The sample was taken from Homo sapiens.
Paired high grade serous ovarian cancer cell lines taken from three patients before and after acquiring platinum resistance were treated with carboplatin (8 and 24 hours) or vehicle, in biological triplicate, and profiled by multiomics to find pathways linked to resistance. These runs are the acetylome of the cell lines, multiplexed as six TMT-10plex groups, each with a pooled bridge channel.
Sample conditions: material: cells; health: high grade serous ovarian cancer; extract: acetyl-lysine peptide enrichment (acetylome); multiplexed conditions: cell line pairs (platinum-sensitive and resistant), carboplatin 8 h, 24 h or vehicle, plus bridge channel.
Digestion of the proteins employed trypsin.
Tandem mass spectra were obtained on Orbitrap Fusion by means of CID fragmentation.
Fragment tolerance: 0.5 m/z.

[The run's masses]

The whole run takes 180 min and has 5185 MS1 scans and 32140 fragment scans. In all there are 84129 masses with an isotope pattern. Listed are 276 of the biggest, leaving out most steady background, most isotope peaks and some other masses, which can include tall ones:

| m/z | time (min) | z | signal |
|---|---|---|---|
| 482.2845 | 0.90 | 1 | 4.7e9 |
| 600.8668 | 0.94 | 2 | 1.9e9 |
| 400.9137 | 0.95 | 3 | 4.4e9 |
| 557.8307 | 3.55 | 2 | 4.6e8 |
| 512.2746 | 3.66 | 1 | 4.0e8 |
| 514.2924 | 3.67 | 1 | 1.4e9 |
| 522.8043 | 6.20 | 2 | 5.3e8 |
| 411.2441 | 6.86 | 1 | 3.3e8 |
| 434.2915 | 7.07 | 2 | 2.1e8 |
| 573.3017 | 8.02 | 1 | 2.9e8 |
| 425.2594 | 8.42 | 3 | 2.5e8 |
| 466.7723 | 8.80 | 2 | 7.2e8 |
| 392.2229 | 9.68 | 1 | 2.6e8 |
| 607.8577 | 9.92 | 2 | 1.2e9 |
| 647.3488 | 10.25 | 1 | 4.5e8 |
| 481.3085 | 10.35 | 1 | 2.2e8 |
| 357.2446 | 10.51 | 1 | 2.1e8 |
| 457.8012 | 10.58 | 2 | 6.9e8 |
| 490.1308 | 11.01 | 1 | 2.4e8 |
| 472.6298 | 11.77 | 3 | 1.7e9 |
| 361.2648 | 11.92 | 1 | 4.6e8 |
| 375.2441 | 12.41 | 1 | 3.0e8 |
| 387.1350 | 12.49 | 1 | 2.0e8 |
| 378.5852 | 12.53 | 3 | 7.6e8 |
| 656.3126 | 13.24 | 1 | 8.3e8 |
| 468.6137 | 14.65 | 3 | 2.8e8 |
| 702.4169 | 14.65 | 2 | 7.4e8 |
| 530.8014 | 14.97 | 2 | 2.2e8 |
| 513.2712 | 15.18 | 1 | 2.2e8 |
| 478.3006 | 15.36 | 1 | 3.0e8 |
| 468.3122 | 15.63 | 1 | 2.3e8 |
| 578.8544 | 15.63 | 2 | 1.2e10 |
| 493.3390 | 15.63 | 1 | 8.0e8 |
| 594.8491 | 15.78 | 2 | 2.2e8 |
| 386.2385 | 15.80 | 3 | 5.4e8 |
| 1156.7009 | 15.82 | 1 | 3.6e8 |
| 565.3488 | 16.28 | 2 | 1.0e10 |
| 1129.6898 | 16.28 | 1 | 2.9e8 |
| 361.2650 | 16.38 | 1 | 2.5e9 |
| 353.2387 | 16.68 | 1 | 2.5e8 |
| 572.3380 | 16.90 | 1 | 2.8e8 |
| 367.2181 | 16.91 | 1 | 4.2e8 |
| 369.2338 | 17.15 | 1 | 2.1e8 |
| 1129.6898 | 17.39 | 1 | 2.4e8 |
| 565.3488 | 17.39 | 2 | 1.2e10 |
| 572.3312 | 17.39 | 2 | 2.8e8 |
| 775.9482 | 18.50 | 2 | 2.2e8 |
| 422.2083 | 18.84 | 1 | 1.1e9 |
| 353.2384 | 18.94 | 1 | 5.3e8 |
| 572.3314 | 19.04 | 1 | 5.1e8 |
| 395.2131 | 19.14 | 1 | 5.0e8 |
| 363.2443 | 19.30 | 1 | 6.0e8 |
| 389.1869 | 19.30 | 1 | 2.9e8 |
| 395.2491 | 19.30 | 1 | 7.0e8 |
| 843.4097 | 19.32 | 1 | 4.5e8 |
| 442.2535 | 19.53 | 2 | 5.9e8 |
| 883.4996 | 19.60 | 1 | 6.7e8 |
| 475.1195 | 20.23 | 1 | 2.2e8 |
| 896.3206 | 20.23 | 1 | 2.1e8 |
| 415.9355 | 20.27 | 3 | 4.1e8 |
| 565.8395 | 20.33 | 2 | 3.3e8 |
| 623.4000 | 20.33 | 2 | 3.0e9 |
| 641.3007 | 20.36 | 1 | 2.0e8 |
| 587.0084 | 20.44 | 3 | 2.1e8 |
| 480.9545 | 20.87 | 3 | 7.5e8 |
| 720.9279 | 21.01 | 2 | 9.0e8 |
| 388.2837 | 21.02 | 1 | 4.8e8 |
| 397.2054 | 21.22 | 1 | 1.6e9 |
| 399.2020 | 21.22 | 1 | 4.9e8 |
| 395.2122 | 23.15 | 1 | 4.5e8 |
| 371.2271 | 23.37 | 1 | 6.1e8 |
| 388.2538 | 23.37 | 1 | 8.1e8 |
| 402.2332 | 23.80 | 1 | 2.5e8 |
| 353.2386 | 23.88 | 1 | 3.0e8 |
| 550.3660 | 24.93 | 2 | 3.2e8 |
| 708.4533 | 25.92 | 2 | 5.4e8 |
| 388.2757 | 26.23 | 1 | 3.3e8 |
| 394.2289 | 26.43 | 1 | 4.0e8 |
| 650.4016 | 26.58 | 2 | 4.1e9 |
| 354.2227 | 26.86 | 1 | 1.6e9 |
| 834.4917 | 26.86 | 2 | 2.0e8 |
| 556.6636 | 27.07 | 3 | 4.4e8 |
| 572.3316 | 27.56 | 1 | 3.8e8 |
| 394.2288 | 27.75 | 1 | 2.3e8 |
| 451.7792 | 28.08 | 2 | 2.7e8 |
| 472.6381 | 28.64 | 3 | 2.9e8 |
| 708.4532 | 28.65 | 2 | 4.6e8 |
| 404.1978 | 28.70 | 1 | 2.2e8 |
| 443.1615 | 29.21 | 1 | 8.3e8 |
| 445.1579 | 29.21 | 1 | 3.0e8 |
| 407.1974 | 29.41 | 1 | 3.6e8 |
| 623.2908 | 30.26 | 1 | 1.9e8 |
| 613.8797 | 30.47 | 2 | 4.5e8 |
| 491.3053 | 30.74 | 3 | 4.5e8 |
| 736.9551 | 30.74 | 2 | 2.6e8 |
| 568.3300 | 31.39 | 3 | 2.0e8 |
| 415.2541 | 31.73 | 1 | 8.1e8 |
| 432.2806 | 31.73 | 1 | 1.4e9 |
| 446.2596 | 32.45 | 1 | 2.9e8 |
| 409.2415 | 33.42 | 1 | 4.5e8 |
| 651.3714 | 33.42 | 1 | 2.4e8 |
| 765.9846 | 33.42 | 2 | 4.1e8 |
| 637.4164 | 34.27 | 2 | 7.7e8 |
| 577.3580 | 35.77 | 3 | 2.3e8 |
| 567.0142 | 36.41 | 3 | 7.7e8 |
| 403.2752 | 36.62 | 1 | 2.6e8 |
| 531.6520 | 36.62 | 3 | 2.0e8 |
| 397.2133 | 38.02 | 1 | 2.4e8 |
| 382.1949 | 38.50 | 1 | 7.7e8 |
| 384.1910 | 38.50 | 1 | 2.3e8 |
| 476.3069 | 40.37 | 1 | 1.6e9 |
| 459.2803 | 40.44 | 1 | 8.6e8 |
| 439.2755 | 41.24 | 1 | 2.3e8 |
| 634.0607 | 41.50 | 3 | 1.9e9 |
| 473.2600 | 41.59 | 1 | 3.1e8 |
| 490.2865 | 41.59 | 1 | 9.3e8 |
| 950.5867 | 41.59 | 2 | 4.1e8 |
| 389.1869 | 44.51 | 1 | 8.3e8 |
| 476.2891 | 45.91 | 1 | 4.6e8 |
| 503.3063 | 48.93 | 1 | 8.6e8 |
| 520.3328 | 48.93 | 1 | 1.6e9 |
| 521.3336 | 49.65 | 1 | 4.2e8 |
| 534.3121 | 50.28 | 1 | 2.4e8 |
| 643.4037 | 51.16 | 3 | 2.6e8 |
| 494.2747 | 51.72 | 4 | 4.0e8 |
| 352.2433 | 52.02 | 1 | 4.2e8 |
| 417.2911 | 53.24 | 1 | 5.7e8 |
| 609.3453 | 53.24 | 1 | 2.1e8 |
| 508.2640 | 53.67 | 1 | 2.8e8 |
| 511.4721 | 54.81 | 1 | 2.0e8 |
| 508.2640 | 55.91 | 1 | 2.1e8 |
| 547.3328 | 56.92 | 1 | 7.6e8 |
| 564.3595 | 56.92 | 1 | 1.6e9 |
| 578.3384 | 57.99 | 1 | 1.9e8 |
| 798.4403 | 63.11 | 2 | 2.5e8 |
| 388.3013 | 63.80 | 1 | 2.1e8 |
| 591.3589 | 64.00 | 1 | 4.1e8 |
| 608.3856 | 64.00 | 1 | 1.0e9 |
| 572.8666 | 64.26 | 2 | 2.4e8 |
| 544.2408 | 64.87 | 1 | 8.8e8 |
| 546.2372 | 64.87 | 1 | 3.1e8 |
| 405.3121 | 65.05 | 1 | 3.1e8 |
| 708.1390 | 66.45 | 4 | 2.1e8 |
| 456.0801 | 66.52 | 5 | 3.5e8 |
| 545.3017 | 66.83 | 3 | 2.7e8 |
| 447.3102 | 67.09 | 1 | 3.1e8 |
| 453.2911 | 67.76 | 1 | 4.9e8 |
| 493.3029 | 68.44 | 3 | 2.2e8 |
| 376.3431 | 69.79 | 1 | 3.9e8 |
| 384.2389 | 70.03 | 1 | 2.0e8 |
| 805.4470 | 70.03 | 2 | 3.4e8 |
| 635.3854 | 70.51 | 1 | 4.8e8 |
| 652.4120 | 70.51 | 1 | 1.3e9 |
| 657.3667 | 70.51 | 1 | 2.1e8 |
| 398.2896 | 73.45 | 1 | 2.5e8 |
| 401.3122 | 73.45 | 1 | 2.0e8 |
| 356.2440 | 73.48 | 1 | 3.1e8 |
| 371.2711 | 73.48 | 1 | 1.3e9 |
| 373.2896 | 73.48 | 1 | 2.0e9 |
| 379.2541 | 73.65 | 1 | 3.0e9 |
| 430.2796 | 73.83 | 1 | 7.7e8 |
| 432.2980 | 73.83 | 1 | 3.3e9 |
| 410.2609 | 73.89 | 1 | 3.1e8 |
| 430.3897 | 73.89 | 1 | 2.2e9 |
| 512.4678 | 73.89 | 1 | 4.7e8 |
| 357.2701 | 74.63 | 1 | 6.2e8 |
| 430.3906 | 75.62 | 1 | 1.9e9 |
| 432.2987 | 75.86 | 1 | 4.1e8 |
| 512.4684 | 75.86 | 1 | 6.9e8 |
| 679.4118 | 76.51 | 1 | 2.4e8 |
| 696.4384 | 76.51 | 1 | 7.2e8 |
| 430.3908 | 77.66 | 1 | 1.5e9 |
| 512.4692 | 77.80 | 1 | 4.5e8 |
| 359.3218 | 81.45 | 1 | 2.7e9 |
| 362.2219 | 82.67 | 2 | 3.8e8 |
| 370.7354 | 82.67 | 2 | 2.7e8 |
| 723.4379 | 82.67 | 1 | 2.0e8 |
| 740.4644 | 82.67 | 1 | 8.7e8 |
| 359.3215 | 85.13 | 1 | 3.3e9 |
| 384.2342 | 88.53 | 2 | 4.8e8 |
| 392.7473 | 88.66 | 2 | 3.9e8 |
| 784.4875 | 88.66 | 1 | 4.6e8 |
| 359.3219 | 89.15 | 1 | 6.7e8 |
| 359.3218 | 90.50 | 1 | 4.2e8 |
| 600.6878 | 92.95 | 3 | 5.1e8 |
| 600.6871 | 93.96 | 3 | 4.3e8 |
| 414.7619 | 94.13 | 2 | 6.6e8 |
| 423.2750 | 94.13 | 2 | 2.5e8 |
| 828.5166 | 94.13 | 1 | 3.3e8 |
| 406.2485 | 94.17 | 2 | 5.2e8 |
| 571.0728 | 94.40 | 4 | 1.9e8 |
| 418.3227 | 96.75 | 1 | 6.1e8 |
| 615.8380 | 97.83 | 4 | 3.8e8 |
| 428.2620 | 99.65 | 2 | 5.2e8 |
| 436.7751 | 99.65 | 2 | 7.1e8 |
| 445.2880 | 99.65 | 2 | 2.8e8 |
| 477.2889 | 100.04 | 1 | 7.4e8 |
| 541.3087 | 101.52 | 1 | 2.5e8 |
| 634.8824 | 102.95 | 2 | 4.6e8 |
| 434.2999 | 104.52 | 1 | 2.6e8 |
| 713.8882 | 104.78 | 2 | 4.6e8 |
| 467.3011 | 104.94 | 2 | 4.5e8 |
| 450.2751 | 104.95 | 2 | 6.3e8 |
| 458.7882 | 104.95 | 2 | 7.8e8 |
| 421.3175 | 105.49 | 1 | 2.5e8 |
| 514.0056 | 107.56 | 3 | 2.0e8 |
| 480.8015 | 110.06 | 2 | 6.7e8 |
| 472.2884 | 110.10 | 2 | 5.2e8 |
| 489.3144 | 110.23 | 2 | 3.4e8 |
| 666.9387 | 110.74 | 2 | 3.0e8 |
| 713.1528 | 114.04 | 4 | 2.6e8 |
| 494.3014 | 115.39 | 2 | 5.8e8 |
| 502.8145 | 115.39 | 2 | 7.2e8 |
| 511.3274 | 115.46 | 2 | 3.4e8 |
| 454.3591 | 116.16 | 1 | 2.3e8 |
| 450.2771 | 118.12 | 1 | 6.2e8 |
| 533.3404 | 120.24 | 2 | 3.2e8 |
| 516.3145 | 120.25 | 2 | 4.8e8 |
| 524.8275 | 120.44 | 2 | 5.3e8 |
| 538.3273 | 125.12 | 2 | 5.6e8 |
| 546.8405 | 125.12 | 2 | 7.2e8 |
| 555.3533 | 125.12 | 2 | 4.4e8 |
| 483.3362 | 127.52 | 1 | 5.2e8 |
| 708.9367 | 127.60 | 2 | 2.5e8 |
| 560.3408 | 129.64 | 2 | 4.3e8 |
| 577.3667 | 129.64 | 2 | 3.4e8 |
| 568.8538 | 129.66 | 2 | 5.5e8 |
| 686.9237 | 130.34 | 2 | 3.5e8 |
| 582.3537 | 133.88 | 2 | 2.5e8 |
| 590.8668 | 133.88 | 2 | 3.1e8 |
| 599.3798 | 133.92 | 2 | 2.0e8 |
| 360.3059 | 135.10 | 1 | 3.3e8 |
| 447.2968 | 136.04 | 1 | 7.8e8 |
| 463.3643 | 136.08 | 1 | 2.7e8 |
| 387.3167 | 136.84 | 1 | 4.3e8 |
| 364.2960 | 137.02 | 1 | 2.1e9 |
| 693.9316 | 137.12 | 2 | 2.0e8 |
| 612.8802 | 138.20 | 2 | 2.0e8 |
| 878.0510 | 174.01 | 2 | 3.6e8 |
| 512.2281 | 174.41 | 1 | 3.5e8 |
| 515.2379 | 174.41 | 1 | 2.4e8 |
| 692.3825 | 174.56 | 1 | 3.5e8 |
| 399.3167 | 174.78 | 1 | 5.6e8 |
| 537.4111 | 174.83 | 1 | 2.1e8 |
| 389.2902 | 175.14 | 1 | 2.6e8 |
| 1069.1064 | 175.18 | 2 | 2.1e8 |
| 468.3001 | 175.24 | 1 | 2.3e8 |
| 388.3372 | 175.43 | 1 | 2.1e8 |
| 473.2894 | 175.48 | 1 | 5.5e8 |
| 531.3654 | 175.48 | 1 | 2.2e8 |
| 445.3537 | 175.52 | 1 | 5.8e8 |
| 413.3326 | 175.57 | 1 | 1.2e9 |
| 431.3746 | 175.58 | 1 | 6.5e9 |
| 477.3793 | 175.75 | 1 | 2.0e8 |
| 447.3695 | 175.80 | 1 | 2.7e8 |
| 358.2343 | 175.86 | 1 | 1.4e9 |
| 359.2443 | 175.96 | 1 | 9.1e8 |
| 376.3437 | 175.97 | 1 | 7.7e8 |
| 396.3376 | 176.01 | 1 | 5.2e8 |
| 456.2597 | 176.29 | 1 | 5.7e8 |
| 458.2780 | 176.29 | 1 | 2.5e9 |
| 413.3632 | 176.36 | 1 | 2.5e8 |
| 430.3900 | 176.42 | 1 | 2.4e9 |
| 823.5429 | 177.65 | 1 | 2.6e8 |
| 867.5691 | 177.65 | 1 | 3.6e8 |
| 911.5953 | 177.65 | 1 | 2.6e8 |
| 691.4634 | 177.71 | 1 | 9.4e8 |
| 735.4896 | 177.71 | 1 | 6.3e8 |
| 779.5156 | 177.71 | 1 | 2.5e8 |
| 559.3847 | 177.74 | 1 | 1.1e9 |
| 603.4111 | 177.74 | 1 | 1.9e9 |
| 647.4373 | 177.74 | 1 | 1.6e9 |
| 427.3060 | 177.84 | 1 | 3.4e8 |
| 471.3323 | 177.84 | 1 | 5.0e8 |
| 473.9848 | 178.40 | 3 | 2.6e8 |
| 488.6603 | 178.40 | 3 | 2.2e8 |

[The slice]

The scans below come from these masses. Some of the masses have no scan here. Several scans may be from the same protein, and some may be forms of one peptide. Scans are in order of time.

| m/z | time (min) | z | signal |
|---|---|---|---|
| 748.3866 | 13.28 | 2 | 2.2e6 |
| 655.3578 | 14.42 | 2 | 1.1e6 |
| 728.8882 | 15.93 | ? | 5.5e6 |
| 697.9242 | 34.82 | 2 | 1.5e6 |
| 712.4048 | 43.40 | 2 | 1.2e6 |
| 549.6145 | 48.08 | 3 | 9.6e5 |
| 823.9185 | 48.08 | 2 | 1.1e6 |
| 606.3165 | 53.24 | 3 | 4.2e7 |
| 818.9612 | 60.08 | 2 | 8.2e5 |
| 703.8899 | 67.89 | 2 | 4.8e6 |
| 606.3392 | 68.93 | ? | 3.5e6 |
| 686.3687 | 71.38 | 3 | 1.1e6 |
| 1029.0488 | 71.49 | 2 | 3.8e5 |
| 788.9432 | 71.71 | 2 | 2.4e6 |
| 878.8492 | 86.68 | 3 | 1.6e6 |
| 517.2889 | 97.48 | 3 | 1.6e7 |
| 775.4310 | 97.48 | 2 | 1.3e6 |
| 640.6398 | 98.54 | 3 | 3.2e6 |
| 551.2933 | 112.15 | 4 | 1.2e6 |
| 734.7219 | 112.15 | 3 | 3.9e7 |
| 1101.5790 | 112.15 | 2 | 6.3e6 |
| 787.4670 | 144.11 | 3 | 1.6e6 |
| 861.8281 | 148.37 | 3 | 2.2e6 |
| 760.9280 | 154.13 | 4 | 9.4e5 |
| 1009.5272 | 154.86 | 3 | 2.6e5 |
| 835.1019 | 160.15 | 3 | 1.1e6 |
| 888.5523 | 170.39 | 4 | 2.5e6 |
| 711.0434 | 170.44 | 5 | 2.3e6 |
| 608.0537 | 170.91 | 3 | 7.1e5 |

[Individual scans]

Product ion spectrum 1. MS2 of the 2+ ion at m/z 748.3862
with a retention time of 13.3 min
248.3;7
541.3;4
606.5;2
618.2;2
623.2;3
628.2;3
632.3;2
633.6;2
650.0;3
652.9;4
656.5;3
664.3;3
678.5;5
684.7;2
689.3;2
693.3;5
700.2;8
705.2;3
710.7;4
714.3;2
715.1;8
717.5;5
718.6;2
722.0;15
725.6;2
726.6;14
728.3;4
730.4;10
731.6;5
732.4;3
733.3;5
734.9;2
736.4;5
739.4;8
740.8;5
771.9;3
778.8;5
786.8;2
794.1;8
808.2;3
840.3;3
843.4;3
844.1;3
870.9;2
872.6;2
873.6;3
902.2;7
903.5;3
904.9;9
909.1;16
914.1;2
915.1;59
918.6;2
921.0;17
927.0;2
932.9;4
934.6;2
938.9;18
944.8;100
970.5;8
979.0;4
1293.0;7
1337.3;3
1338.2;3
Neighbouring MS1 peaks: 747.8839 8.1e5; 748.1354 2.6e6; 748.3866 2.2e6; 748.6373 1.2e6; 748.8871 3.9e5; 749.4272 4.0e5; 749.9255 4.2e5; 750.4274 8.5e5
Annotation: no assignments
Sequence: unknown

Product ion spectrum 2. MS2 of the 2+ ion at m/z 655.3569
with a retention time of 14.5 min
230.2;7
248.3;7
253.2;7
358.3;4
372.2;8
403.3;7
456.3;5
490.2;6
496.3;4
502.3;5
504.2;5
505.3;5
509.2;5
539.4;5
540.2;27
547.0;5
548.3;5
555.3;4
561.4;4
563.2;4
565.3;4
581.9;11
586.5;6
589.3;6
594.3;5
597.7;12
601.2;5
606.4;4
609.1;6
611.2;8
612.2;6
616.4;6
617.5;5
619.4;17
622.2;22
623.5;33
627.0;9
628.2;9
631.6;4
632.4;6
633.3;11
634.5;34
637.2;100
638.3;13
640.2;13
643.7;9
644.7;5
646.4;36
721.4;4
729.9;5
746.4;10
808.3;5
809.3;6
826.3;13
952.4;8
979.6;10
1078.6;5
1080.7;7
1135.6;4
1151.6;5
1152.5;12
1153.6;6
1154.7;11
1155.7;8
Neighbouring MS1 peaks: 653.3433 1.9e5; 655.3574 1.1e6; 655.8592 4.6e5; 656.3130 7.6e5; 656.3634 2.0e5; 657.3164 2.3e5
Annotation:
ion	m/z
y6	721.4
y7	808.3
y9	952.4
b2	358.3
b4	502.3
b5	589.3
b7	809.3
b8	979.6
b9	1078.6
b10	1135.6
b6-H2O	628.2
a5	561.4
Sequence: (tmt)-GAGSSGYK(ac)VGR (confidence 0.90)
From: Forkhead box protein K2 (FOXK2, Q01167)

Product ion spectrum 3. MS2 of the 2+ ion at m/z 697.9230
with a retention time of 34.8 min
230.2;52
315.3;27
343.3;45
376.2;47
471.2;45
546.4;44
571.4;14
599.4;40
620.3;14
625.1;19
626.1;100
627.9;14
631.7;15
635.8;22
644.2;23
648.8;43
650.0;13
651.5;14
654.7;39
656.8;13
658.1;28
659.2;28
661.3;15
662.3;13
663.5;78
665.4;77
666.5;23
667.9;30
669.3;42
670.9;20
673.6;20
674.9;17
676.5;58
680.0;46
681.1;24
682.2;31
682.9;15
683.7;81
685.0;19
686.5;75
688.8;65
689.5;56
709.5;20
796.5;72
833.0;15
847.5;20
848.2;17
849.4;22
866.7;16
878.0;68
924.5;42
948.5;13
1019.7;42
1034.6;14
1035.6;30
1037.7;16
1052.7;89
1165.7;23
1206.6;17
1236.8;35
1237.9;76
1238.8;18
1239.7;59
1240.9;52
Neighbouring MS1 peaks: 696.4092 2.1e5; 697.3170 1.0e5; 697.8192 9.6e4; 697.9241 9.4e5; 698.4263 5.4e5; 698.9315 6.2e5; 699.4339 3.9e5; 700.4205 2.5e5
Annotation:
ion	m/z
y1	376.2
y2	546.4
y3	709.5
y4	796.5
y5	924.5
y6	1052.7
b1	343.3
b2	471.2
b3	599.4
b4	686.5
b5	849.4
b6	1019.7
y6-H2O	1034.6
a1	315.3
a3	571.4
p-H2O^2+	688.8
Sequence: (tmt)-IQQSYK(ac)K(tmt) (confidence 0.99)
From: Thyroid transcription factor 1-associated protein 26 (CCDC59, Q9P031)

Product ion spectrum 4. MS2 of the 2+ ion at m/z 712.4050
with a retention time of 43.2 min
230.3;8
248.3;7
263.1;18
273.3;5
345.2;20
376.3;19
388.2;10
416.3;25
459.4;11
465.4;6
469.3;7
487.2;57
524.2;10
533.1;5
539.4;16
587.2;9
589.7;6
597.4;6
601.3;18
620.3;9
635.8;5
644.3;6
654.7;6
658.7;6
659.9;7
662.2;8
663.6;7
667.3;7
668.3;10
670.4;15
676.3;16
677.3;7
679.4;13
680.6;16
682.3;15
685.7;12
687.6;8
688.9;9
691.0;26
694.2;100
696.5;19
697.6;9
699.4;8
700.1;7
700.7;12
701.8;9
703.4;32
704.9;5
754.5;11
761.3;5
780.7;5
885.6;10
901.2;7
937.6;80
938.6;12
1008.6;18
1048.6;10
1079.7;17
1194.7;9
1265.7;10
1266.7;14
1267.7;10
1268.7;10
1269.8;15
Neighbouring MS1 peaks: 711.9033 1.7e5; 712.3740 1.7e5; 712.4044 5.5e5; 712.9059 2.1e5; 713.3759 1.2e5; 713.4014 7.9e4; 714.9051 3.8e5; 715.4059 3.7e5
Annotation:
ion	m/z
y1	376.3
y2	539.4
y3	670.4
y5	937.6
y6	1008.6
y7	1079.7
b1	345.2
b2	416.3
b3	487.2
b5	754.5
b6	885.6
b7	1048.6
a2	388.2
a3	459.4
p-H2O^2+	703.4
y5 13C	938.6
Sequence: (tmt)-DAAPK(ac)MYK(tmt) (confidence 0.99)
From: Solute carrier family 25 member 3 (SLC25A3, Q00325)

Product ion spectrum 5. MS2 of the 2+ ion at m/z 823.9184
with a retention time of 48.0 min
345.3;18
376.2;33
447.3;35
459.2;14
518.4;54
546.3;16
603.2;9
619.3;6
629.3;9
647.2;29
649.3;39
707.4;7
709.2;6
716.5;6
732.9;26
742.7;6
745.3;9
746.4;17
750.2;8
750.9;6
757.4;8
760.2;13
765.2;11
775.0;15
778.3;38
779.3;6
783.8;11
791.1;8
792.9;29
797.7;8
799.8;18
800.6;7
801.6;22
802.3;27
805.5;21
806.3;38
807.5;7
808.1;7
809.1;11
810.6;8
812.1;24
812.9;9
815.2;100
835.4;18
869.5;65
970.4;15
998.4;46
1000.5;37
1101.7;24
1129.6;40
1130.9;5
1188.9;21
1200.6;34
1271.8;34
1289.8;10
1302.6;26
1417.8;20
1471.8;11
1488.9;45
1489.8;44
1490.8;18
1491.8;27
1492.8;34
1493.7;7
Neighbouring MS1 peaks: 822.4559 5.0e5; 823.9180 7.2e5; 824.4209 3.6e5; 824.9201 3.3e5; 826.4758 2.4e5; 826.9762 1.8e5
Annotation:
ion	m/z
y1	376.2
y2	447.3
y3	518.4
y4	649.3
y6	869.5
y7	1000.5
y8	1101.7
y10	1302.6
b1	345.3
b2	459.2
b3	546.3
b4	647.2
b5	778.3
b6	835.4
b7	998.4
b8	1129.6
b9	1200.6
b10	1271.8
b4-H2O	629.3
a4	619.3
a7	970.4
p-H2O^2+	815.2
b5 13C	779.3
Sequence: (tmt)-DNSTMGYMAAK(tmt) (confidence 0.99)
From: Heat shock protein HSP 90-alpha (HSP90AA1, P07900)

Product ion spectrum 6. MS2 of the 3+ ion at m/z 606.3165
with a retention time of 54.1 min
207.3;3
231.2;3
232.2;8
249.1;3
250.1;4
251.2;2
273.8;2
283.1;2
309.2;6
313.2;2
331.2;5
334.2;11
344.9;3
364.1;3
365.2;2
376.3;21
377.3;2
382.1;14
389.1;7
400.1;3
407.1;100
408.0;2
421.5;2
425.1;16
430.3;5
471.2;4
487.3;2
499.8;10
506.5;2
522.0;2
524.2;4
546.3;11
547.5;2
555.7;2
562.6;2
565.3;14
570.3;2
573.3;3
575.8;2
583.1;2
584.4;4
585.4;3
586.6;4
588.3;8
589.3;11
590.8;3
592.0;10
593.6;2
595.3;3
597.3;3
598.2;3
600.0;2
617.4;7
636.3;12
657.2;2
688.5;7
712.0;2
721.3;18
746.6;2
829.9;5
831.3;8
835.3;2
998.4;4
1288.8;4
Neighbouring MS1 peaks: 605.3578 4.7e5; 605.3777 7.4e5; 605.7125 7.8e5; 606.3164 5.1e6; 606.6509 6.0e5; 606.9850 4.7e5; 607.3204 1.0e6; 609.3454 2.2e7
Compared with scan 5, this peptide measures about 170.11 Da heavier. Shared peaks include scan 5's b6, b7 and y1. Moved by the same mass: that scan's y2 to 617.4 (y3 here), y3 to 688.5 (y4 here).
Annotation:
ion	m/z
y1	376.3
y3	617.4
y3^2+	309.2
y4	688.5
y4^2+	344.9
b6	835.3
b7	998.4
b7^2+	499.8
b8^2+	565.3
b11^2+	721.3
b9-H2O^2+	592.0
y2 or b3	546.3
y9^2+ or b10^2+	636.3
y1 13C	377.3
Sequence: (tmt)-DNSTMGYMAAK(ac)K(tmt) (confidence 0.99)
From: Heat shock protein HSP 90-alpha (HSP90AA1, P07900)

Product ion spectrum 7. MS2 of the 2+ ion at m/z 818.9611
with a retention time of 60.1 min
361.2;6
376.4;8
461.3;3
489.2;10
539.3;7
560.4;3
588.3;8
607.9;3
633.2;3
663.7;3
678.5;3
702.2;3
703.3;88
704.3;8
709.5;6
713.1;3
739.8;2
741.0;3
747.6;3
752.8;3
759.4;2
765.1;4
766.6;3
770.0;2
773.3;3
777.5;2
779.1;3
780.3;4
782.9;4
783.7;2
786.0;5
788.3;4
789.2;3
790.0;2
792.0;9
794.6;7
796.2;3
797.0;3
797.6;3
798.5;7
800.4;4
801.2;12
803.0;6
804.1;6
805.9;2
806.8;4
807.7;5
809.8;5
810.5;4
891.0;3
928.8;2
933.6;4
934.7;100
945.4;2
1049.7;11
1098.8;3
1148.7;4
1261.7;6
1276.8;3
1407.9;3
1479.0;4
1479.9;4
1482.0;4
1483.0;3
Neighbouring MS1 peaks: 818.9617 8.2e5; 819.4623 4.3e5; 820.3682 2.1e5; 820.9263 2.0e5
Annotation:
ion	m/z
y1	376.4
y2	539.3
y3	709.5
y5	934.7
y6	1049.7
y7	1148.7
y8	1276.8
b1	361.2
b2	489.2
b3	588.3
b4	703.3
b5	800.4
b7	1098.8
b8	1261.7
a2	461.3
a3	560.4
b4 13C	704.3
Sequence: (tmt)-MQVDPQK(ac)YK(tmt) (confidence 0.99)
From: Solute carrier family 25 member 3 (SLC25A3, Q00325)

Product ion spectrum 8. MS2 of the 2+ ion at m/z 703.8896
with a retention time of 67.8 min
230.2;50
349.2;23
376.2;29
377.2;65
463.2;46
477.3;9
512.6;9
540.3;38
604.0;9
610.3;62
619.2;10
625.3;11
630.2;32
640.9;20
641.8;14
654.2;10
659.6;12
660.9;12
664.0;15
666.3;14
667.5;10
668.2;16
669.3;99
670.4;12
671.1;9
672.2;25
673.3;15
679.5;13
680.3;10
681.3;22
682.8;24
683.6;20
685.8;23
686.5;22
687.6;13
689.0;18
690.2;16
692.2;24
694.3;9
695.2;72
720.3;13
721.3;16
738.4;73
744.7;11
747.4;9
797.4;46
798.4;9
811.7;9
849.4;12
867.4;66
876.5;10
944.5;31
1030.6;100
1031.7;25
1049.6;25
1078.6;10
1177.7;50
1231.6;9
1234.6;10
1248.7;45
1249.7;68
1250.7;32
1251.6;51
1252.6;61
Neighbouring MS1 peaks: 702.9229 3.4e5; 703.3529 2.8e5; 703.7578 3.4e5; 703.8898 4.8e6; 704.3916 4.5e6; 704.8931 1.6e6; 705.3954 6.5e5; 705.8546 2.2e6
Annotation:
ion	m/z
y1	376.2
y2	463.2
y3	610.3
y4	738.4
y5	867.4
y6	1030.6
b1	377.2
b2	540.3
b3	669.3
b4	797.4
b5	944.5
y4-H2O	720.3
a1	349.2
p-H2O^2+	695.2
b3 13C	670.4
b4 13C	798.4
y6 13C	1031.7
Sequence: (tmt)-FYEQFSK(tmt) (confidence 0.99)
From: Heat shock protein HSP 90-alpha (HSP90AA1, P07900)

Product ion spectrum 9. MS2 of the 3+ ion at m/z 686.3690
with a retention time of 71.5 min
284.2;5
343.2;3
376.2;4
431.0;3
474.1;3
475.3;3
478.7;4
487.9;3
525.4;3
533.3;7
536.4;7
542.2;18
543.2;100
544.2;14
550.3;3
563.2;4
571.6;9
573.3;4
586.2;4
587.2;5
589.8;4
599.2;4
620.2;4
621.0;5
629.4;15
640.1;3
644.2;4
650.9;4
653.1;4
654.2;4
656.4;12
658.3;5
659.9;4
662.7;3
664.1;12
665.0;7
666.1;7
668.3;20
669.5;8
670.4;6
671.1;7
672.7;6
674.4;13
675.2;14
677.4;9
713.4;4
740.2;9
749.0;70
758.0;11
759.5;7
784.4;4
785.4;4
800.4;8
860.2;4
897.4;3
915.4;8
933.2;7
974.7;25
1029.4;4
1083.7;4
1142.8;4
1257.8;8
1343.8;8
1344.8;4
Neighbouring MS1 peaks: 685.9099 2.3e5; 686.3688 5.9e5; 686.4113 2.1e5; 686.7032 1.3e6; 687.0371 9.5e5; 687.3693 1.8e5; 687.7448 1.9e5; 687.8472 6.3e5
Annotation:
ion	m/z
y5	543.2
y6	713.4
y7	800.4
y8	915.4
y10	1083.7
y10^2+	542.2
y11^2+	599.2
b3	573.3
b5	759.5
b7	974.7
b8^2+	536.4
b9	1142.8
b9^2+	571.6
b10	1257.8
b10^2+	629.4
b12^2+	758.0
y5-H2O	525.4
b11-H2O^2+	664.1
b12-H2O^2+	749.0
y5 13C	544.2
Sequence: (tmt)-VMLGETNPADSK(ac)PGTIR (confidence 0.99)
From: Nucleoside diphosphate kinase B (NME2, P22392) (or a close relative)

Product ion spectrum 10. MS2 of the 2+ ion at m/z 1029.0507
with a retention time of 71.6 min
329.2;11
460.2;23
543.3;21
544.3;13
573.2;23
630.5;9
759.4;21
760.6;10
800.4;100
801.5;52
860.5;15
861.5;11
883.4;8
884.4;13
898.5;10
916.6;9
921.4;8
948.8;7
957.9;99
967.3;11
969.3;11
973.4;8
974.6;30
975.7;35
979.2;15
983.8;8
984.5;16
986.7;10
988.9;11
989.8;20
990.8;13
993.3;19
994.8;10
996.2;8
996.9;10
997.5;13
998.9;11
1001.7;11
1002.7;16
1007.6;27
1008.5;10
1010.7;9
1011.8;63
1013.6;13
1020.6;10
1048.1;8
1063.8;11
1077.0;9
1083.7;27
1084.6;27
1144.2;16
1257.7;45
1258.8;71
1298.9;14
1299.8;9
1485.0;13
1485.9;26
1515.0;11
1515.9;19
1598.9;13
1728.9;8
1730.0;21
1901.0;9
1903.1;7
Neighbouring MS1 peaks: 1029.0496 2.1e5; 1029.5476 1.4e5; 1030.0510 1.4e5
Same neutral mass as scan 9, in a different charge state and at about the same time. Shared peaks include scan 9's b3, b5, b7, b10, y5, y7 and y10.
Annotation:
ion	m/z
y5	543.3
y7	800.4
y10	1083.7
y16	1728.9
b1	329.2
b2	460.2
b3	573.2
b5	759.4
b6	860.5
b7	974.6
b10	1257.7
y8-NH3	898.5
y7 13C	801.5
Sequence: (tmt)-VMLGETNPADSK(ac)PGTIR (confidence 0.99)
From: Nucleoside diphosphate kinase B (NME2, P22392) (or a close relative)

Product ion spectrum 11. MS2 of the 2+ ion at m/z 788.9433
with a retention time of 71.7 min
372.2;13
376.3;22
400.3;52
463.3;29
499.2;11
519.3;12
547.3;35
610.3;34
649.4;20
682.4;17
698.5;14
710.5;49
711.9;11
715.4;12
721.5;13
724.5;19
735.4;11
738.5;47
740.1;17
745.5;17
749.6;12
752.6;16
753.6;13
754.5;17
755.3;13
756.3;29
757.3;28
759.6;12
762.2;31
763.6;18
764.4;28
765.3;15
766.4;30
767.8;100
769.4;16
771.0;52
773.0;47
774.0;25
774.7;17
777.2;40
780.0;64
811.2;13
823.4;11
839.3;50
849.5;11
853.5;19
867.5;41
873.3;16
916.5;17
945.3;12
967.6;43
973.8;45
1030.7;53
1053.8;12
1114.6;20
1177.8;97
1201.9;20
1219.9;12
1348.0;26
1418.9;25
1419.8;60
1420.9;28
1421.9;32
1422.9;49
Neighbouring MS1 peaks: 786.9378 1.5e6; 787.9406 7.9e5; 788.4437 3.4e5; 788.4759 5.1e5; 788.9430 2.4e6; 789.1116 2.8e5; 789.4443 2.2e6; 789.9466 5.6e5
Relative to scan 8, the neutral mass is about 170.11 Da heavier. The peaks in common include that scan's y1, y2, y3, y4, y5 and y6. Moved by the same mass: that scan's b1 to 547.3 (b2 here), b2 to 710.5 (b3 here), b3 to 839.3 (b4 here), b4 to 967.6 (b5 here), b5 to 1114.6 (b6 here).
Annotation:
ion	m/z
y1	376.3
y2	463.3
y3	610.3
y4	738.5
y5	867.5
y6	1030.7
y7	1177.8
b1	400.3
b2	547.3
b3	710.5
b4	839.3
b5	967.6
b6	1114.6
y4-NH3	721.5
y5-H2O	849.5
a1	372.2
a2	519.3
a3	682.4
p-H2O^2+	780.0
Sequence: (tmt)-K(ac)FYEQFSK(tmt) (confidence 0.99)
From: Heat shock protein HSP 90-alpha (HSP90AA1, P07900)

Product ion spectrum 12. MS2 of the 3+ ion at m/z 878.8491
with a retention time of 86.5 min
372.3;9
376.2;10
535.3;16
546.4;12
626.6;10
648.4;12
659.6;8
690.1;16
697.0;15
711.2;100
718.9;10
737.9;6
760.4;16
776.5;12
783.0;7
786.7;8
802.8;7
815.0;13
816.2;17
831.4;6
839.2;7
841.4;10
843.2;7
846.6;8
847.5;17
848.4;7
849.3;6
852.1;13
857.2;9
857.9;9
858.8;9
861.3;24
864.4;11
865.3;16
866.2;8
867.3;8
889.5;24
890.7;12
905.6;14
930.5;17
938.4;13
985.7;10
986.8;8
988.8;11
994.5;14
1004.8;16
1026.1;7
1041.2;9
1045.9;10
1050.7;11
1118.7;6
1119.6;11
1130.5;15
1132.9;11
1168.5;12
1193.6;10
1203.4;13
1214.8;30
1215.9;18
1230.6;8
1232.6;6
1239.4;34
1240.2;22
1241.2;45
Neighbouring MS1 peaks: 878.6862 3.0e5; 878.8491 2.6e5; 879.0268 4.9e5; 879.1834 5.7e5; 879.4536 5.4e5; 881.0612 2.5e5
Annotation:
ion	m/z
y1	376.2
y2	546.4
y3	659.6
y4	760.4
y5	889.5
y6	1004.8
y8	1214.8
y9^2+	786.7
y10^2+	815.0
y12^2+	930.5
y13^2+	994.5
y14^2+	1050.7
b2	372.3
b3	535.3
b4	648.4
b5	776.5
b6	905.6
b9^2+	711.2
b11^2+	816.2
b13^2+	938.4
b14^2+	988.8
b16^2+	1130.5
y5 13C	890.7
y8 13C	1215.9
Sequence: (tmt)-AAYLQETGK(tmt)PLDETLK(ac)K(tmt) (confidence 0.99)
From: Annexin A1 (ANXA1, P04083)

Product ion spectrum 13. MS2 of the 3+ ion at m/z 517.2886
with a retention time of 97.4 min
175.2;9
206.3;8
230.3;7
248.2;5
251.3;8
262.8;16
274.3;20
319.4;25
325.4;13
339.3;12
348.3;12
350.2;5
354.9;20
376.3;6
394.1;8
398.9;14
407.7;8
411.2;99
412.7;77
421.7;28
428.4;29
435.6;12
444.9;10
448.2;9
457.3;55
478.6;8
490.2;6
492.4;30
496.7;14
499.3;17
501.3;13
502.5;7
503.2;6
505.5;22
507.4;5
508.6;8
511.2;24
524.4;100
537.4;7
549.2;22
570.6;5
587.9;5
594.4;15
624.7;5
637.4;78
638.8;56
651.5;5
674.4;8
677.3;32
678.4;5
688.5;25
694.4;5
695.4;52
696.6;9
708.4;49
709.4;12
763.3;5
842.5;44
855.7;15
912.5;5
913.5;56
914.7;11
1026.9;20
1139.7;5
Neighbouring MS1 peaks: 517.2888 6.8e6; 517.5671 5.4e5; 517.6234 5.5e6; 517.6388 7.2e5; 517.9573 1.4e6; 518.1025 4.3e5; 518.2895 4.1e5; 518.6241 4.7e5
Annotation:
ion	m/z
y1	175.2
y2	274.3
y3	411.2
y3^2+	206.3
y4	524.4
y4^2+	262.8
y5	637.4
y5^2+	319.4
y6	708.4
y6^2+	354.9
y7	855.7
y7^2+	428.4
b2	537.4
b3	594.4
b4	695.4
b5	842.5
b5^2+	421.7
b6	913.5
b6^2+	457.3
b8	1139.7
b8^2+	570.6
b9^2+	638.8
b10^2+	688.5
b5-H2O^2+	412.7
b6-H2O^2+	448.2
y6 13C	709.4
b6 13C	914.7
Sequence: (tmt)-FC(cam)GTFAILHVR (confidence 0.99)
From: Glucose 1,6-bisphosphate synthase (PGM2L1, Q6PCE3)

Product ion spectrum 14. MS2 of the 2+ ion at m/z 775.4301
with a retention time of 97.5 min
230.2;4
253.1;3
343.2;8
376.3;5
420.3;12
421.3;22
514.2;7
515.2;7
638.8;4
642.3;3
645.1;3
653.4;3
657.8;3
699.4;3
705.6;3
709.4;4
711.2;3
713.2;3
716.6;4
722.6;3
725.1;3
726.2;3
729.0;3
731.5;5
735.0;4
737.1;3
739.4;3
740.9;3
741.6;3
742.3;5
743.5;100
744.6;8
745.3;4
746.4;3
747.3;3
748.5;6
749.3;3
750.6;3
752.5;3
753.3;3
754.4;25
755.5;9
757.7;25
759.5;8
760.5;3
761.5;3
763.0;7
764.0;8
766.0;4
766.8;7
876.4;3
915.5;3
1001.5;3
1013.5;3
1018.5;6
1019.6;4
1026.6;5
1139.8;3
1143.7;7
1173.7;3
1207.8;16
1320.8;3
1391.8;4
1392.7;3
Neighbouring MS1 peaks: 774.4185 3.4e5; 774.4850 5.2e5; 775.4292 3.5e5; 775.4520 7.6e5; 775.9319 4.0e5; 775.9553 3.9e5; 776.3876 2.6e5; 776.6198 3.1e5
Annotation:
ion	m/z
y9	1013.5
y10	1173.7
b7	1026.6
b8	1139.8
Sequence: (tmt)-FC(cam)GTFAILHVR (confidence 0.80)
From: Glucose 1,6-bisphosphate synthase (PGM2L1, Q6PCE3), if the peptide is right

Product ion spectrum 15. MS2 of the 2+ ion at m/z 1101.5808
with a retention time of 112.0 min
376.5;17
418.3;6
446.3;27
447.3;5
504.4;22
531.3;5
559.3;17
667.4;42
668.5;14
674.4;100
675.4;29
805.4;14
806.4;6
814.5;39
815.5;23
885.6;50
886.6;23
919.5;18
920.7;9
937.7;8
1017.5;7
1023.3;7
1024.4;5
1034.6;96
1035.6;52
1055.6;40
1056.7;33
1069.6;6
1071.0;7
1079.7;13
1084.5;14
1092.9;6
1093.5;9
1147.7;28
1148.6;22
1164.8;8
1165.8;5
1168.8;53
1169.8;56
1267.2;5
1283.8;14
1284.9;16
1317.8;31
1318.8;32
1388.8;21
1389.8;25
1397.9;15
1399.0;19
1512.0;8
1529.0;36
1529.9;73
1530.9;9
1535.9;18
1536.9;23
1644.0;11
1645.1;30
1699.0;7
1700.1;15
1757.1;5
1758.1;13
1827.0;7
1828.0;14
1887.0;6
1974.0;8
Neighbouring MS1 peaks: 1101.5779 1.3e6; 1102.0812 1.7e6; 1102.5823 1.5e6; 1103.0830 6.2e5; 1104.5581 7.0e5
Annotation:
ion	m/z
y1	376.5
y2	504.4
y3	667.4
y4	814.5
y5	885.6
y6	1055.6
y7	1168.8
y8	1283.8
y9	1397.9
y10	1529.0
y11	1644.0
y12	1757.1
b2	446.3
b3	559.3
b4	674.4
b5	805.4
b6	919.5
b7	1034.6
b8	1147.7
b9	1317.8
b10	1388.8
b11	1535.9
b12	1699.0
b13	1827.0
b7-NH3	1017.5
a2	418.3
a3	531.3
p-H2O^2+	1092.9
b2 13C	447.3
y3 13C	668.5
b4 13C	675.4
b5 13C	806.4
y4 13C	815.5
y5 13C	886.6
b6 13C	920.7
b7 13C	1035.6
y6 13C	1056.7
b8 13C	1148.6
b9 13C	1318.8
Sequence: (tmt)-SEIDMNDIK(ac)AFYQK(tmt) (confidence 0.99)
From: Annexin A1 (ANXA1, P04083)

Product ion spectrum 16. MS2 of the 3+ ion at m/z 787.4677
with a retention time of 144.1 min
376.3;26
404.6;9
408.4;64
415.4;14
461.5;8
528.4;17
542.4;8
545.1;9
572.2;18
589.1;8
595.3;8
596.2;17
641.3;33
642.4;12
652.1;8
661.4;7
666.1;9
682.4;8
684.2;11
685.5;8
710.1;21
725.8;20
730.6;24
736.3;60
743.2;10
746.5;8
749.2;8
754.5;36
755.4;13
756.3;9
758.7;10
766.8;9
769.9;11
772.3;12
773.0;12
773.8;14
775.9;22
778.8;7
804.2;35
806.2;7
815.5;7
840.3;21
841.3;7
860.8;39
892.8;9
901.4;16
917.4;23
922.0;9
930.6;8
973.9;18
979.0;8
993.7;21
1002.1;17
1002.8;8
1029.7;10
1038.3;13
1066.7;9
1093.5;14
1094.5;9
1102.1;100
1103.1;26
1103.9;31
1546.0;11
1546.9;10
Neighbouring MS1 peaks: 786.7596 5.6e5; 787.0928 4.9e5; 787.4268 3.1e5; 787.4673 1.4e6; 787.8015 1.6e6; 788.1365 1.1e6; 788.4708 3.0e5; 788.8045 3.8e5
Annotation:
ion	m/z
y1	376.3
y5	815.5
y5^2+	408.4
y6	930.6
y11^2+	730.6
y12^2+	804.2
y13^2+	860.8
y14^2+	917.4
y15^2+	973.9
b2	415.4
b3	528.4
b4	641.3
b5	754.5
b6	901.4
b8	1029.7
b12	1546.0
b12^2+	773.8
b4 13C	642.4
b5 13C	755.4
b12 13C	1546.9
Sequence: (tmt)-GQLLIFGATNWDLIGRK(tmt) (confidence 0.99)
From: Protein RCC2 (RCC2, Q9P258)

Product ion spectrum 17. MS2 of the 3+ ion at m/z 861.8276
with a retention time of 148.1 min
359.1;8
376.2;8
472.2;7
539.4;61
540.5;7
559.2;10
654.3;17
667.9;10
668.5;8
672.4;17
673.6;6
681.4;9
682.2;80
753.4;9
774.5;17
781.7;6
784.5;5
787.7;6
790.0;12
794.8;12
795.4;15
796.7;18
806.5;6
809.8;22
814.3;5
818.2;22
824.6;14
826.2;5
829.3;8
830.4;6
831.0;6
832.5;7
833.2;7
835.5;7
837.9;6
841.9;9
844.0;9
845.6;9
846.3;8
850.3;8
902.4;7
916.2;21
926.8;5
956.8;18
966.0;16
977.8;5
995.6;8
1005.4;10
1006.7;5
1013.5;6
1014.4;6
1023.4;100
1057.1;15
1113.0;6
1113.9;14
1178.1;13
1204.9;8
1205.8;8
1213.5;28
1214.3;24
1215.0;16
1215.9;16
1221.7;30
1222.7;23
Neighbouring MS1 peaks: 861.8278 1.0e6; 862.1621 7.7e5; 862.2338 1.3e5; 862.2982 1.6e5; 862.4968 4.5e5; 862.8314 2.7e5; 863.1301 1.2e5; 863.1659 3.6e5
Annotation:
ion	m/z
y1	376.2
y2	539.4
y3	654.3
y4	753.4
y6	995.6
y8	1221.7
y9^2+	790.0
y14^2+	1113.0
b1	359.1
b2	472.2
b3	559.2
b4	672.4
b6	1005.4
b7^2+	682.2
b9^2+	795.4
b11^2+	916.2
b12^2+	966.0
b13^2+	1023.4
y11^2+ or b12-H2O^2+	956.8
y2 13C	540.5
b4 13C	673.6
y8 13C	1222.7
Sequence: (tmt)-EISLWFK(tmt)PEELVDYK(tmt) (confidence 0.99)
From: Nucleoside diphosphate kinase B (NME2, P22392)

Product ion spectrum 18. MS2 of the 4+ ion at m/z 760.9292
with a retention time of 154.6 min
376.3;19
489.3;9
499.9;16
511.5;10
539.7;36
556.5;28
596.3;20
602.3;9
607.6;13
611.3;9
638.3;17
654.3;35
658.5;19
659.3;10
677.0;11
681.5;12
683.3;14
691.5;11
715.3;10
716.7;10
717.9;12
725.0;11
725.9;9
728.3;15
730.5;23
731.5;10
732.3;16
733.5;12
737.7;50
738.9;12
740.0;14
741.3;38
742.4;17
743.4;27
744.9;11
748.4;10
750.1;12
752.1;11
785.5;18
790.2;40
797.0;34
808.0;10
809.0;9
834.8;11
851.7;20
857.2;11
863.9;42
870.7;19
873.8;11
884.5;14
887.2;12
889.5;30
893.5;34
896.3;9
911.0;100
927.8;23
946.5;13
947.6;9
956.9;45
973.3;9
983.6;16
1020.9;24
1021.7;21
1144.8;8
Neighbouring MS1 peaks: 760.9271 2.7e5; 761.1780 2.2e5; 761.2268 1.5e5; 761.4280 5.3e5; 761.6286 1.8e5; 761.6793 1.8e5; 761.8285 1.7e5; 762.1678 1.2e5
Relative to scan 17, this peptide measures about 457.23 Da heavier. The peaks in common include that scan's y1, y3 and y9^2+. Shifted by that mass, divided by the ion's charge: that scan's b7^2+ to 911.0 (b11^2+ here), b11^2+ to 1144.8 (b15^2+ here).
Annotation:
ion	m/z
y1	376.3
y3	654.3
y9^2+	790.2
y10^2+	863.9
y11^2+	956.9
b9^2+	658.5
b11^2+	911.0
b15^2+	1144.8
a3	489.3
Sequence: (tmt)-SAEK(ac)EISLWFK(tmt)PEELVDYK(tmt) (confidence 0.95)
From: Nucleoside diphosphate kinase B (NME2, P22392)

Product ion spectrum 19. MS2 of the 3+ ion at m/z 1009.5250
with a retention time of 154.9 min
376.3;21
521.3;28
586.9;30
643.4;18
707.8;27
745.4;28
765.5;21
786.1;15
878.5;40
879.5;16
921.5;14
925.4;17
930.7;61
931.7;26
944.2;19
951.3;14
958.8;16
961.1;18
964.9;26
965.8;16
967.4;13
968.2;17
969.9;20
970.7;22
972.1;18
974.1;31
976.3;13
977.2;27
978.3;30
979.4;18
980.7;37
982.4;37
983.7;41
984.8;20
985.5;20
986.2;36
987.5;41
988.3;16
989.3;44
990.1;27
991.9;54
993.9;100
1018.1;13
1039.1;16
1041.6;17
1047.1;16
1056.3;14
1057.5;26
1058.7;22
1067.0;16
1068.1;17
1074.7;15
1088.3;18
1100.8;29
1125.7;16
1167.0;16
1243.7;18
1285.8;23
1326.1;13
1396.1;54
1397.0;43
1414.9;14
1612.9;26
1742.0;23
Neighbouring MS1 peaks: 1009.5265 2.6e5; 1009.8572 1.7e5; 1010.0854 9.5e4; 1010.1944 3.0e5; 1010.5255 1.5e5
Annotation: no assignments
Sequence: none found

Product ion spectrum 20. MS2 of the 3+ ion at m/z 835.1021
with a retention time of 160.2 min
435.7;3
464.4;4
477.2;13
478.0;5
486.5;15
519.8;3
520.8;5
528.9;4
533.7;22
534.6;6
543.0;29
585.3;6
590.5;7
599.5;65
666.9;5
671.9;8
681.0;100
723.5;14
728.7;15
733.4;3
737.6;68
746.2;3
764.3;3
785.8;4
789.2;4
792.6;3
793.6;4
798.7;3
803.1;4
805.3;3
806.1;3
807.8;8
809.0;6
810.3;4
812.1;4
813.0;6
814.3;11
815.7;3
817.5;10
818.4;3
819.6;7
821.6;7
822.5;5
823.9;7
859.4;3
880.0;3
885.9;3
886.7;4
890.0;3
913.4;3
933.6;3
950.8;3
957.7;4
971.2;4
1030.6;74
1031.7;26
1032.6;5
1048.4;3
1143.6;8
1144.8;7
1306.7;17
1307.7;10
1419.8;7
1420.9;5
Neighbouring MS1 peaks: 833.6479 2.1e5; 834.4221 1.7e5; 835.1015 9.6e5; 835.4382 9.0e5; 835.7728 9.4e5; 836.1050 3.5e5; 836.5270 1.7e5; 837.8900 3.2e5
Annotation:
ion	m/z
y7	933.6
y8	1030.6
y9	1143.6
y10	1306.7
y11	1419.8
y13^2+	817.5
y14^2+	885.9
b5	733.4
b7^2+	486.5
b8^2+	543.0
b9^2+	599.5
b10^2+	681.0
b11^2+	737.6
b7-H2O^2+	477.2
b10-H2O^2+	671.9
b11-H2O^2+	728.7
y8 13C	1031.7
y9 13C	1144.8
y10 13C	1307.7
y11 13C	1420.9
Sequence: (tmt)-DAVMSHTLIYIPSYFDFVR (confidence 0.90)
From: U3 small nucleolar RNA-associated protein 25 homolog (UTP25, Q68CQ4)

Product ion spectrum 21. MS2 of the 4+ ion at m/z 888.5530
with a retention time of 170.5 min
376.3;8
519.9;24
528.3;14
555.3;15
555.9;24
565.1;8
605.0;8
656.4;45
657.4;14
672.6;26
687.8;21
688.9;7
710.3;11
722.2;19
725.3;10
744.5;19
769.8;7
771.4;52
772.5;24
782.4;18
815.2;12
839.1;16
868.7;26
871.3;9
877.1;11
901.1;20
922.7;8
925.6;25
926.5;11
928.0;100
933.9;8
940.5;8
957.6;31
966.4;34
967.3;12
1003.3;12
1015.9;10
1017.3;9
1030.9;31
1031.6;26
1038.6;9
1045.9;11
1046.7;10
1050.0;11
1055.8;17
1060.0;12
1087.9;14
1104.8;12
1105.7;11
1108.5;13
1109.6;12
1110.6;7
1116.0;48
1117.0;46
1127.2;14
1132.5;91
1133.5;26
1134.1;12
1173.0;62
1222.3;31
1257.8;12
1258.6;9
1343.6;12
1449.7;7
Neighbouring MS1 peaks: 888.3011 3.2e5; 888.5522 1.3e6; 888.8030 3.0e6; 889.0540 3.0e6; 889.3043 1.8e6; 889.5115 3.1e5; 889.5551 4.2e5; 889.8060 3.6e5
Annotation:
ion	m/z
y1	376.3
y5	771.4
y6^2+	565.1
y9^2+	672.6
y10^2+	722.2
y12^2+	957.6
y13^2+	1030.9
y13^3+	687.8
y15^2+	1116.0
y15^3+	744.5
y17^3+	815.2
y18^2+	1257.8
y21^3+	933.9
y22^3+	966.4
b3	528.3
b4	656.4
b6	868.7
b7	925.6
b8	1038.6
b10^2+	605.0
b17^2+	1104.8
b21^3+	928.0
b4 13C	657.4
y5 13C	772.5
b7 13C	926.5
Sequence: (tmt)-AVQQPDGLAVLGIFLK(tmt)VGSAK(tmt)PGLQK(tmt) (confidence 0.99)
From: Carbonic anhydrase 2 (CA2, P00918)

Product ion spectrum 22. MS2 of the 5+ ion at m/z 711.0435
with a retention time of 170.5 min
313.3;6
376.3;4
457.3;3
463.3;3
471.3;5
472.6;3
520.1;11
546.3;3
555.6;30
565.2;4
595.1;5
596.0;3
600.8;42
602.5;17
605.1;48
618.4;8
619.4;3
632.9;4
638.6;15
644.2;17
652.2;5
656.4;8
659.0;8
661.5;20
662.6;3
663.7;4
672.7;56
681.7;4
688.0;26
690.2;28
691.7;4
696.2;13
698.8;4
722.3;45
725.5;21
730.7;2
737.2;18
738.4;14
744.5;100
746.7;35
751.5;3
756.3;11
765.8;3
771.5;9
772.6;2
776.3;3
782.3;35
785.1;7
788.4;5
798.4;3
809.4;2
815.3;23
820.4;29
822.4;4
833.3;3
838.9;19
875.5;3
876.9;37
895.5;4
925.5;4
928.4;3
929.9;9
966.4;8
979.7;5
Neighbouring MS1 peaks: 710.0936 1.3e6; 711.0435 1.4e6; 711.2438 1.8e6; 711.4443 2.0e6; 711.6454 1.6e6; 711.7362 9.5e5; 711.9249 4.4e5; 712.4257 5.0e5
Same neutral mass as scan 21, at another charge and at about the same time. The peaks in common include scan 21's b4, b7, y1, y5, y9^2+, y10^2+ and y15^3+.
Annotation:
ion	m/z
y1	376.3
y5	771.5
y8^2+	644.2
y9^2+	672.7
y10^2+	722.3
y15^3+	744.5
y16^3+	782.3
b4	656.4
b7	925.5
b11^2+	661.5
b12^2+	690.2
b13^2+	746.7
b14^2+	820.4
b15^2+	876.9
y14^3+ or a5	725.5
y5 13C	772.6
Sequence: (tmt)-AVQQPDGLAVLGIFLK(tmt)VGSAK(tmt)PGLQK(tmt) (confidence 0.99)
From: Carbonic anhydrase 2 (CA2, P00918)

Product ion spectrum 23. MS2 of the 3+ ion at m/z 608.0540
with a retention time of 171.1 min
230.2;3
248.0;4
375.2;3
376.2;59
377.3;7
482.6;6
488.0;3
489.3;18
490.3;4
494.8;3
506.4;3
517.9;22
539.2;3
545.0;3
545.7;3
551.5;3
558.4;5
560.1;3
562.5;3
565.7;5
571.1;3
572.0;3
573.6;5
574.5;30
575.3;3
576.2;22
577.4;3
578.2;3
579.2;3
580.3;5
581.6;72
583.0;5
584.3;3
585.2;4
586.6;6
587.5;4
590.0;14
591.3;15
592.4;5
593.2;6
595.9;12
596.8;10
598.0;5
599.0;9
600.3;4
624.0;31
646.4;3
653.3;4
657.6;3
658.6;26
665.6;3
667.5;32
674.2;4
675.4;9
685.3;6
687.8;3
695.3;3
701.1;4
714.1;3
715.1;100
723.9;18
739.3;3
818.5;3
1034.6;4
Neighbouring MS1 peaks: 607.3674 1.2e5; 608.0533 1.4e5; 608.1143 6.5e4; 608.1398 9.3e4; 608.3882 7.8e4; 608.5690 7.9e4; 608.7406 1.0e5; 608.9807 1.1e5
Annotation:
ion	m/z
y1	376.2
y2	489.3
y3	576.2
y4	675.4
b8	1034.6
b8^2+	517.9
b9^2+	574.5
b12^2+	723.9
y3-H2O	558.4
b12-H2O^2+	715.1
y1 13C	377.3
Sequence: (tmt)-LFSSSLVAIVSLK(tmt) (confidence 0.99)
From: WD repeat domain phosphoinositide-interacting protein 2 (WIPI2, Q9Y4P8)

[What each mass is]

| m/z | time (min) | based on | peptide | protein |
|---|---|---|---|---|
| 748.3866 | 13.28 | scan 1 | no label | - |
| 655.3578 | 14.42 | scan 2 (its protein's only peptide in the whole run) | (tmt)-GAGSSGYK(ac)VGR | FOXK2 (rests on one peptide) |
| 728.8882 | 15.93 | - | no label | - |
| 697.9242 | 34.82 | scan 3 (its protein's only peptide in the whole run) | (tmt)-IQQSYK(ac)K(tmt) | CCDC59 (rests on one peptide) |
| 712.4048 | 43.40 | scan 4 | (tmt)-DAAPK(ac)MYK(tmt) | SLC25A3 |
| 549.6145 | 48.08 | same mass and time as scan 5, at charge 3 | (tmt)-DNSTMGYMAAK(tmt) | HSP90AA1 |
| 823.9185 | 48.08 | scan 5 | (tmt)-DNSTMGYMAAK(tmt) | HSP90AA1 |
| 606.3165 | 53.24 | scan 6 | (tmt)-DNSTMGYMAAK(ac)K(tmt) | HSP90AA1 |
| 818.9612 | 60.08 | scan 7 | (tmt)-MQVDPQK(ac)YK(tmt) | SLC25A3 |
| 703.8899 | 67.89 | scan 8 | (tmt)-FYEQFSK(tmt) | HSP90AA1 |
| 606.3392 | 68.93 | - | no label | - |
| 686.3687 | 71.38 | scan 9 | (tmt)-VMLGETNPADSK(ac)PGTIR | NME2 (or a close relative) |
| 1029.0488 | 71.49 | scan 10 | (tmt)-VMLGETNPADSK(ac)PGTIR | NME2 (or a close relative) |
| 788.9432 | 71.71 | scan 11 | (tmt)-K(ac)FYEQFSK(tmt) | HSP90AA1 |
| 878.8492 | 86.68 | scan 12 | (tmt)-AAYLQETGK(tmt)PLDETLK(ac)K(tmt) | ANXA1 |
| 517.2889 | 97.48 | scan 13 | (tmt)-FC(cam)GTFAILHVR | PGM2L1 |
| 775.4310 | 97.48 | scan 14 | (tmt)-FC(cam)GTFAILHVR (uncertain) | PGM2L1, if the peptide is right |
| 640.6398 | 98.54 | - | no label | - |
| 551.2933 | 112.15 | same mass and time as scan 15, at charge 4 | (tmt)-SEIDMNDIK(ac)AFYQK(tmt) | ANXA1 |
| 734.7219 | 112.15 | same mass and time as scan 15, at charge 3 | (tmt)-SEIDMNDIK(ac)AFYQK(tmt) | ANXA1 |
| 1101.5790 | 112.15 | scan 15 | (tmt)-SEIDMNDIK(ac)AFYQK(tmt) | ANXA1 |
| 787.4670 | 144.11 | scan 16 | (tmt)-GQLLIFGATNWDLIGRK(tmt) | RCC2 |
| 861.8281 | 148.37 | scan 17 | (tmt)-EISLWFK(tmt)PEELVDYK(tmt) | NME2 |
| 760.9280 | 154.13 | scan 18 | (tmt)-SAEK(ac)EISLWFK(tmt)PEELVDYK(tmt) | NME2 |
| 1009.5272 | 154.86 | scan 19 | no label | - |
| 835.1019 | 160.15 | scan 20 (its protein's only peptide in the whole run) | (tmt)-DAVMSHTLIYIPSYFDFVR | UTP25 (rests on one peptide) |
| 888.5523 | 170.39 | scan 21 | (tmt)-AVQQPDGLAVLGIFLK(tmt)VGSAK(tmt)PGLQK(tmt) | CA2 |
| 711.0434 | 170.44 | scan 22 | (tmt)-AVQQPDGLAVLGIFLK(tmt)VGSAK(tmt)PGLQK(tmt) | CA2 |
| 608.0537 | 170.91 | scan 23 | (tmt)-LFSSSLVAIVSLK(tmt) | WIPI2 |

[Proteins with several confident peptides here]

- Scans 4 and 7: 2 peptides of Solute carrier family 25 member 3 (SLC25A3, Q00325). These scans cover residues 93-101 and 202-209 of its 362 residues.
- Scans 5, 6, 8 and 11: 4 peptides of Heat shock protein HSP 90-alpha (HSP90AA1, P07900). These scans cover residues 436-443 and 621-632 of its 732 residues.
- Scans 9, 10, 17 and 18: 3 peptides of Nucleoside diphosphate kinase B (NME2, P22392). These scans cover residues 89-105 and 125-143 of its 152 residues. 1 of the peptides could also come from a close relative.
- Scans 12 and 15: 2 peptides of Annexin A1 (ANXA1, P04083). These scans cover residues 82-98 and 304-317 of its 346 residues.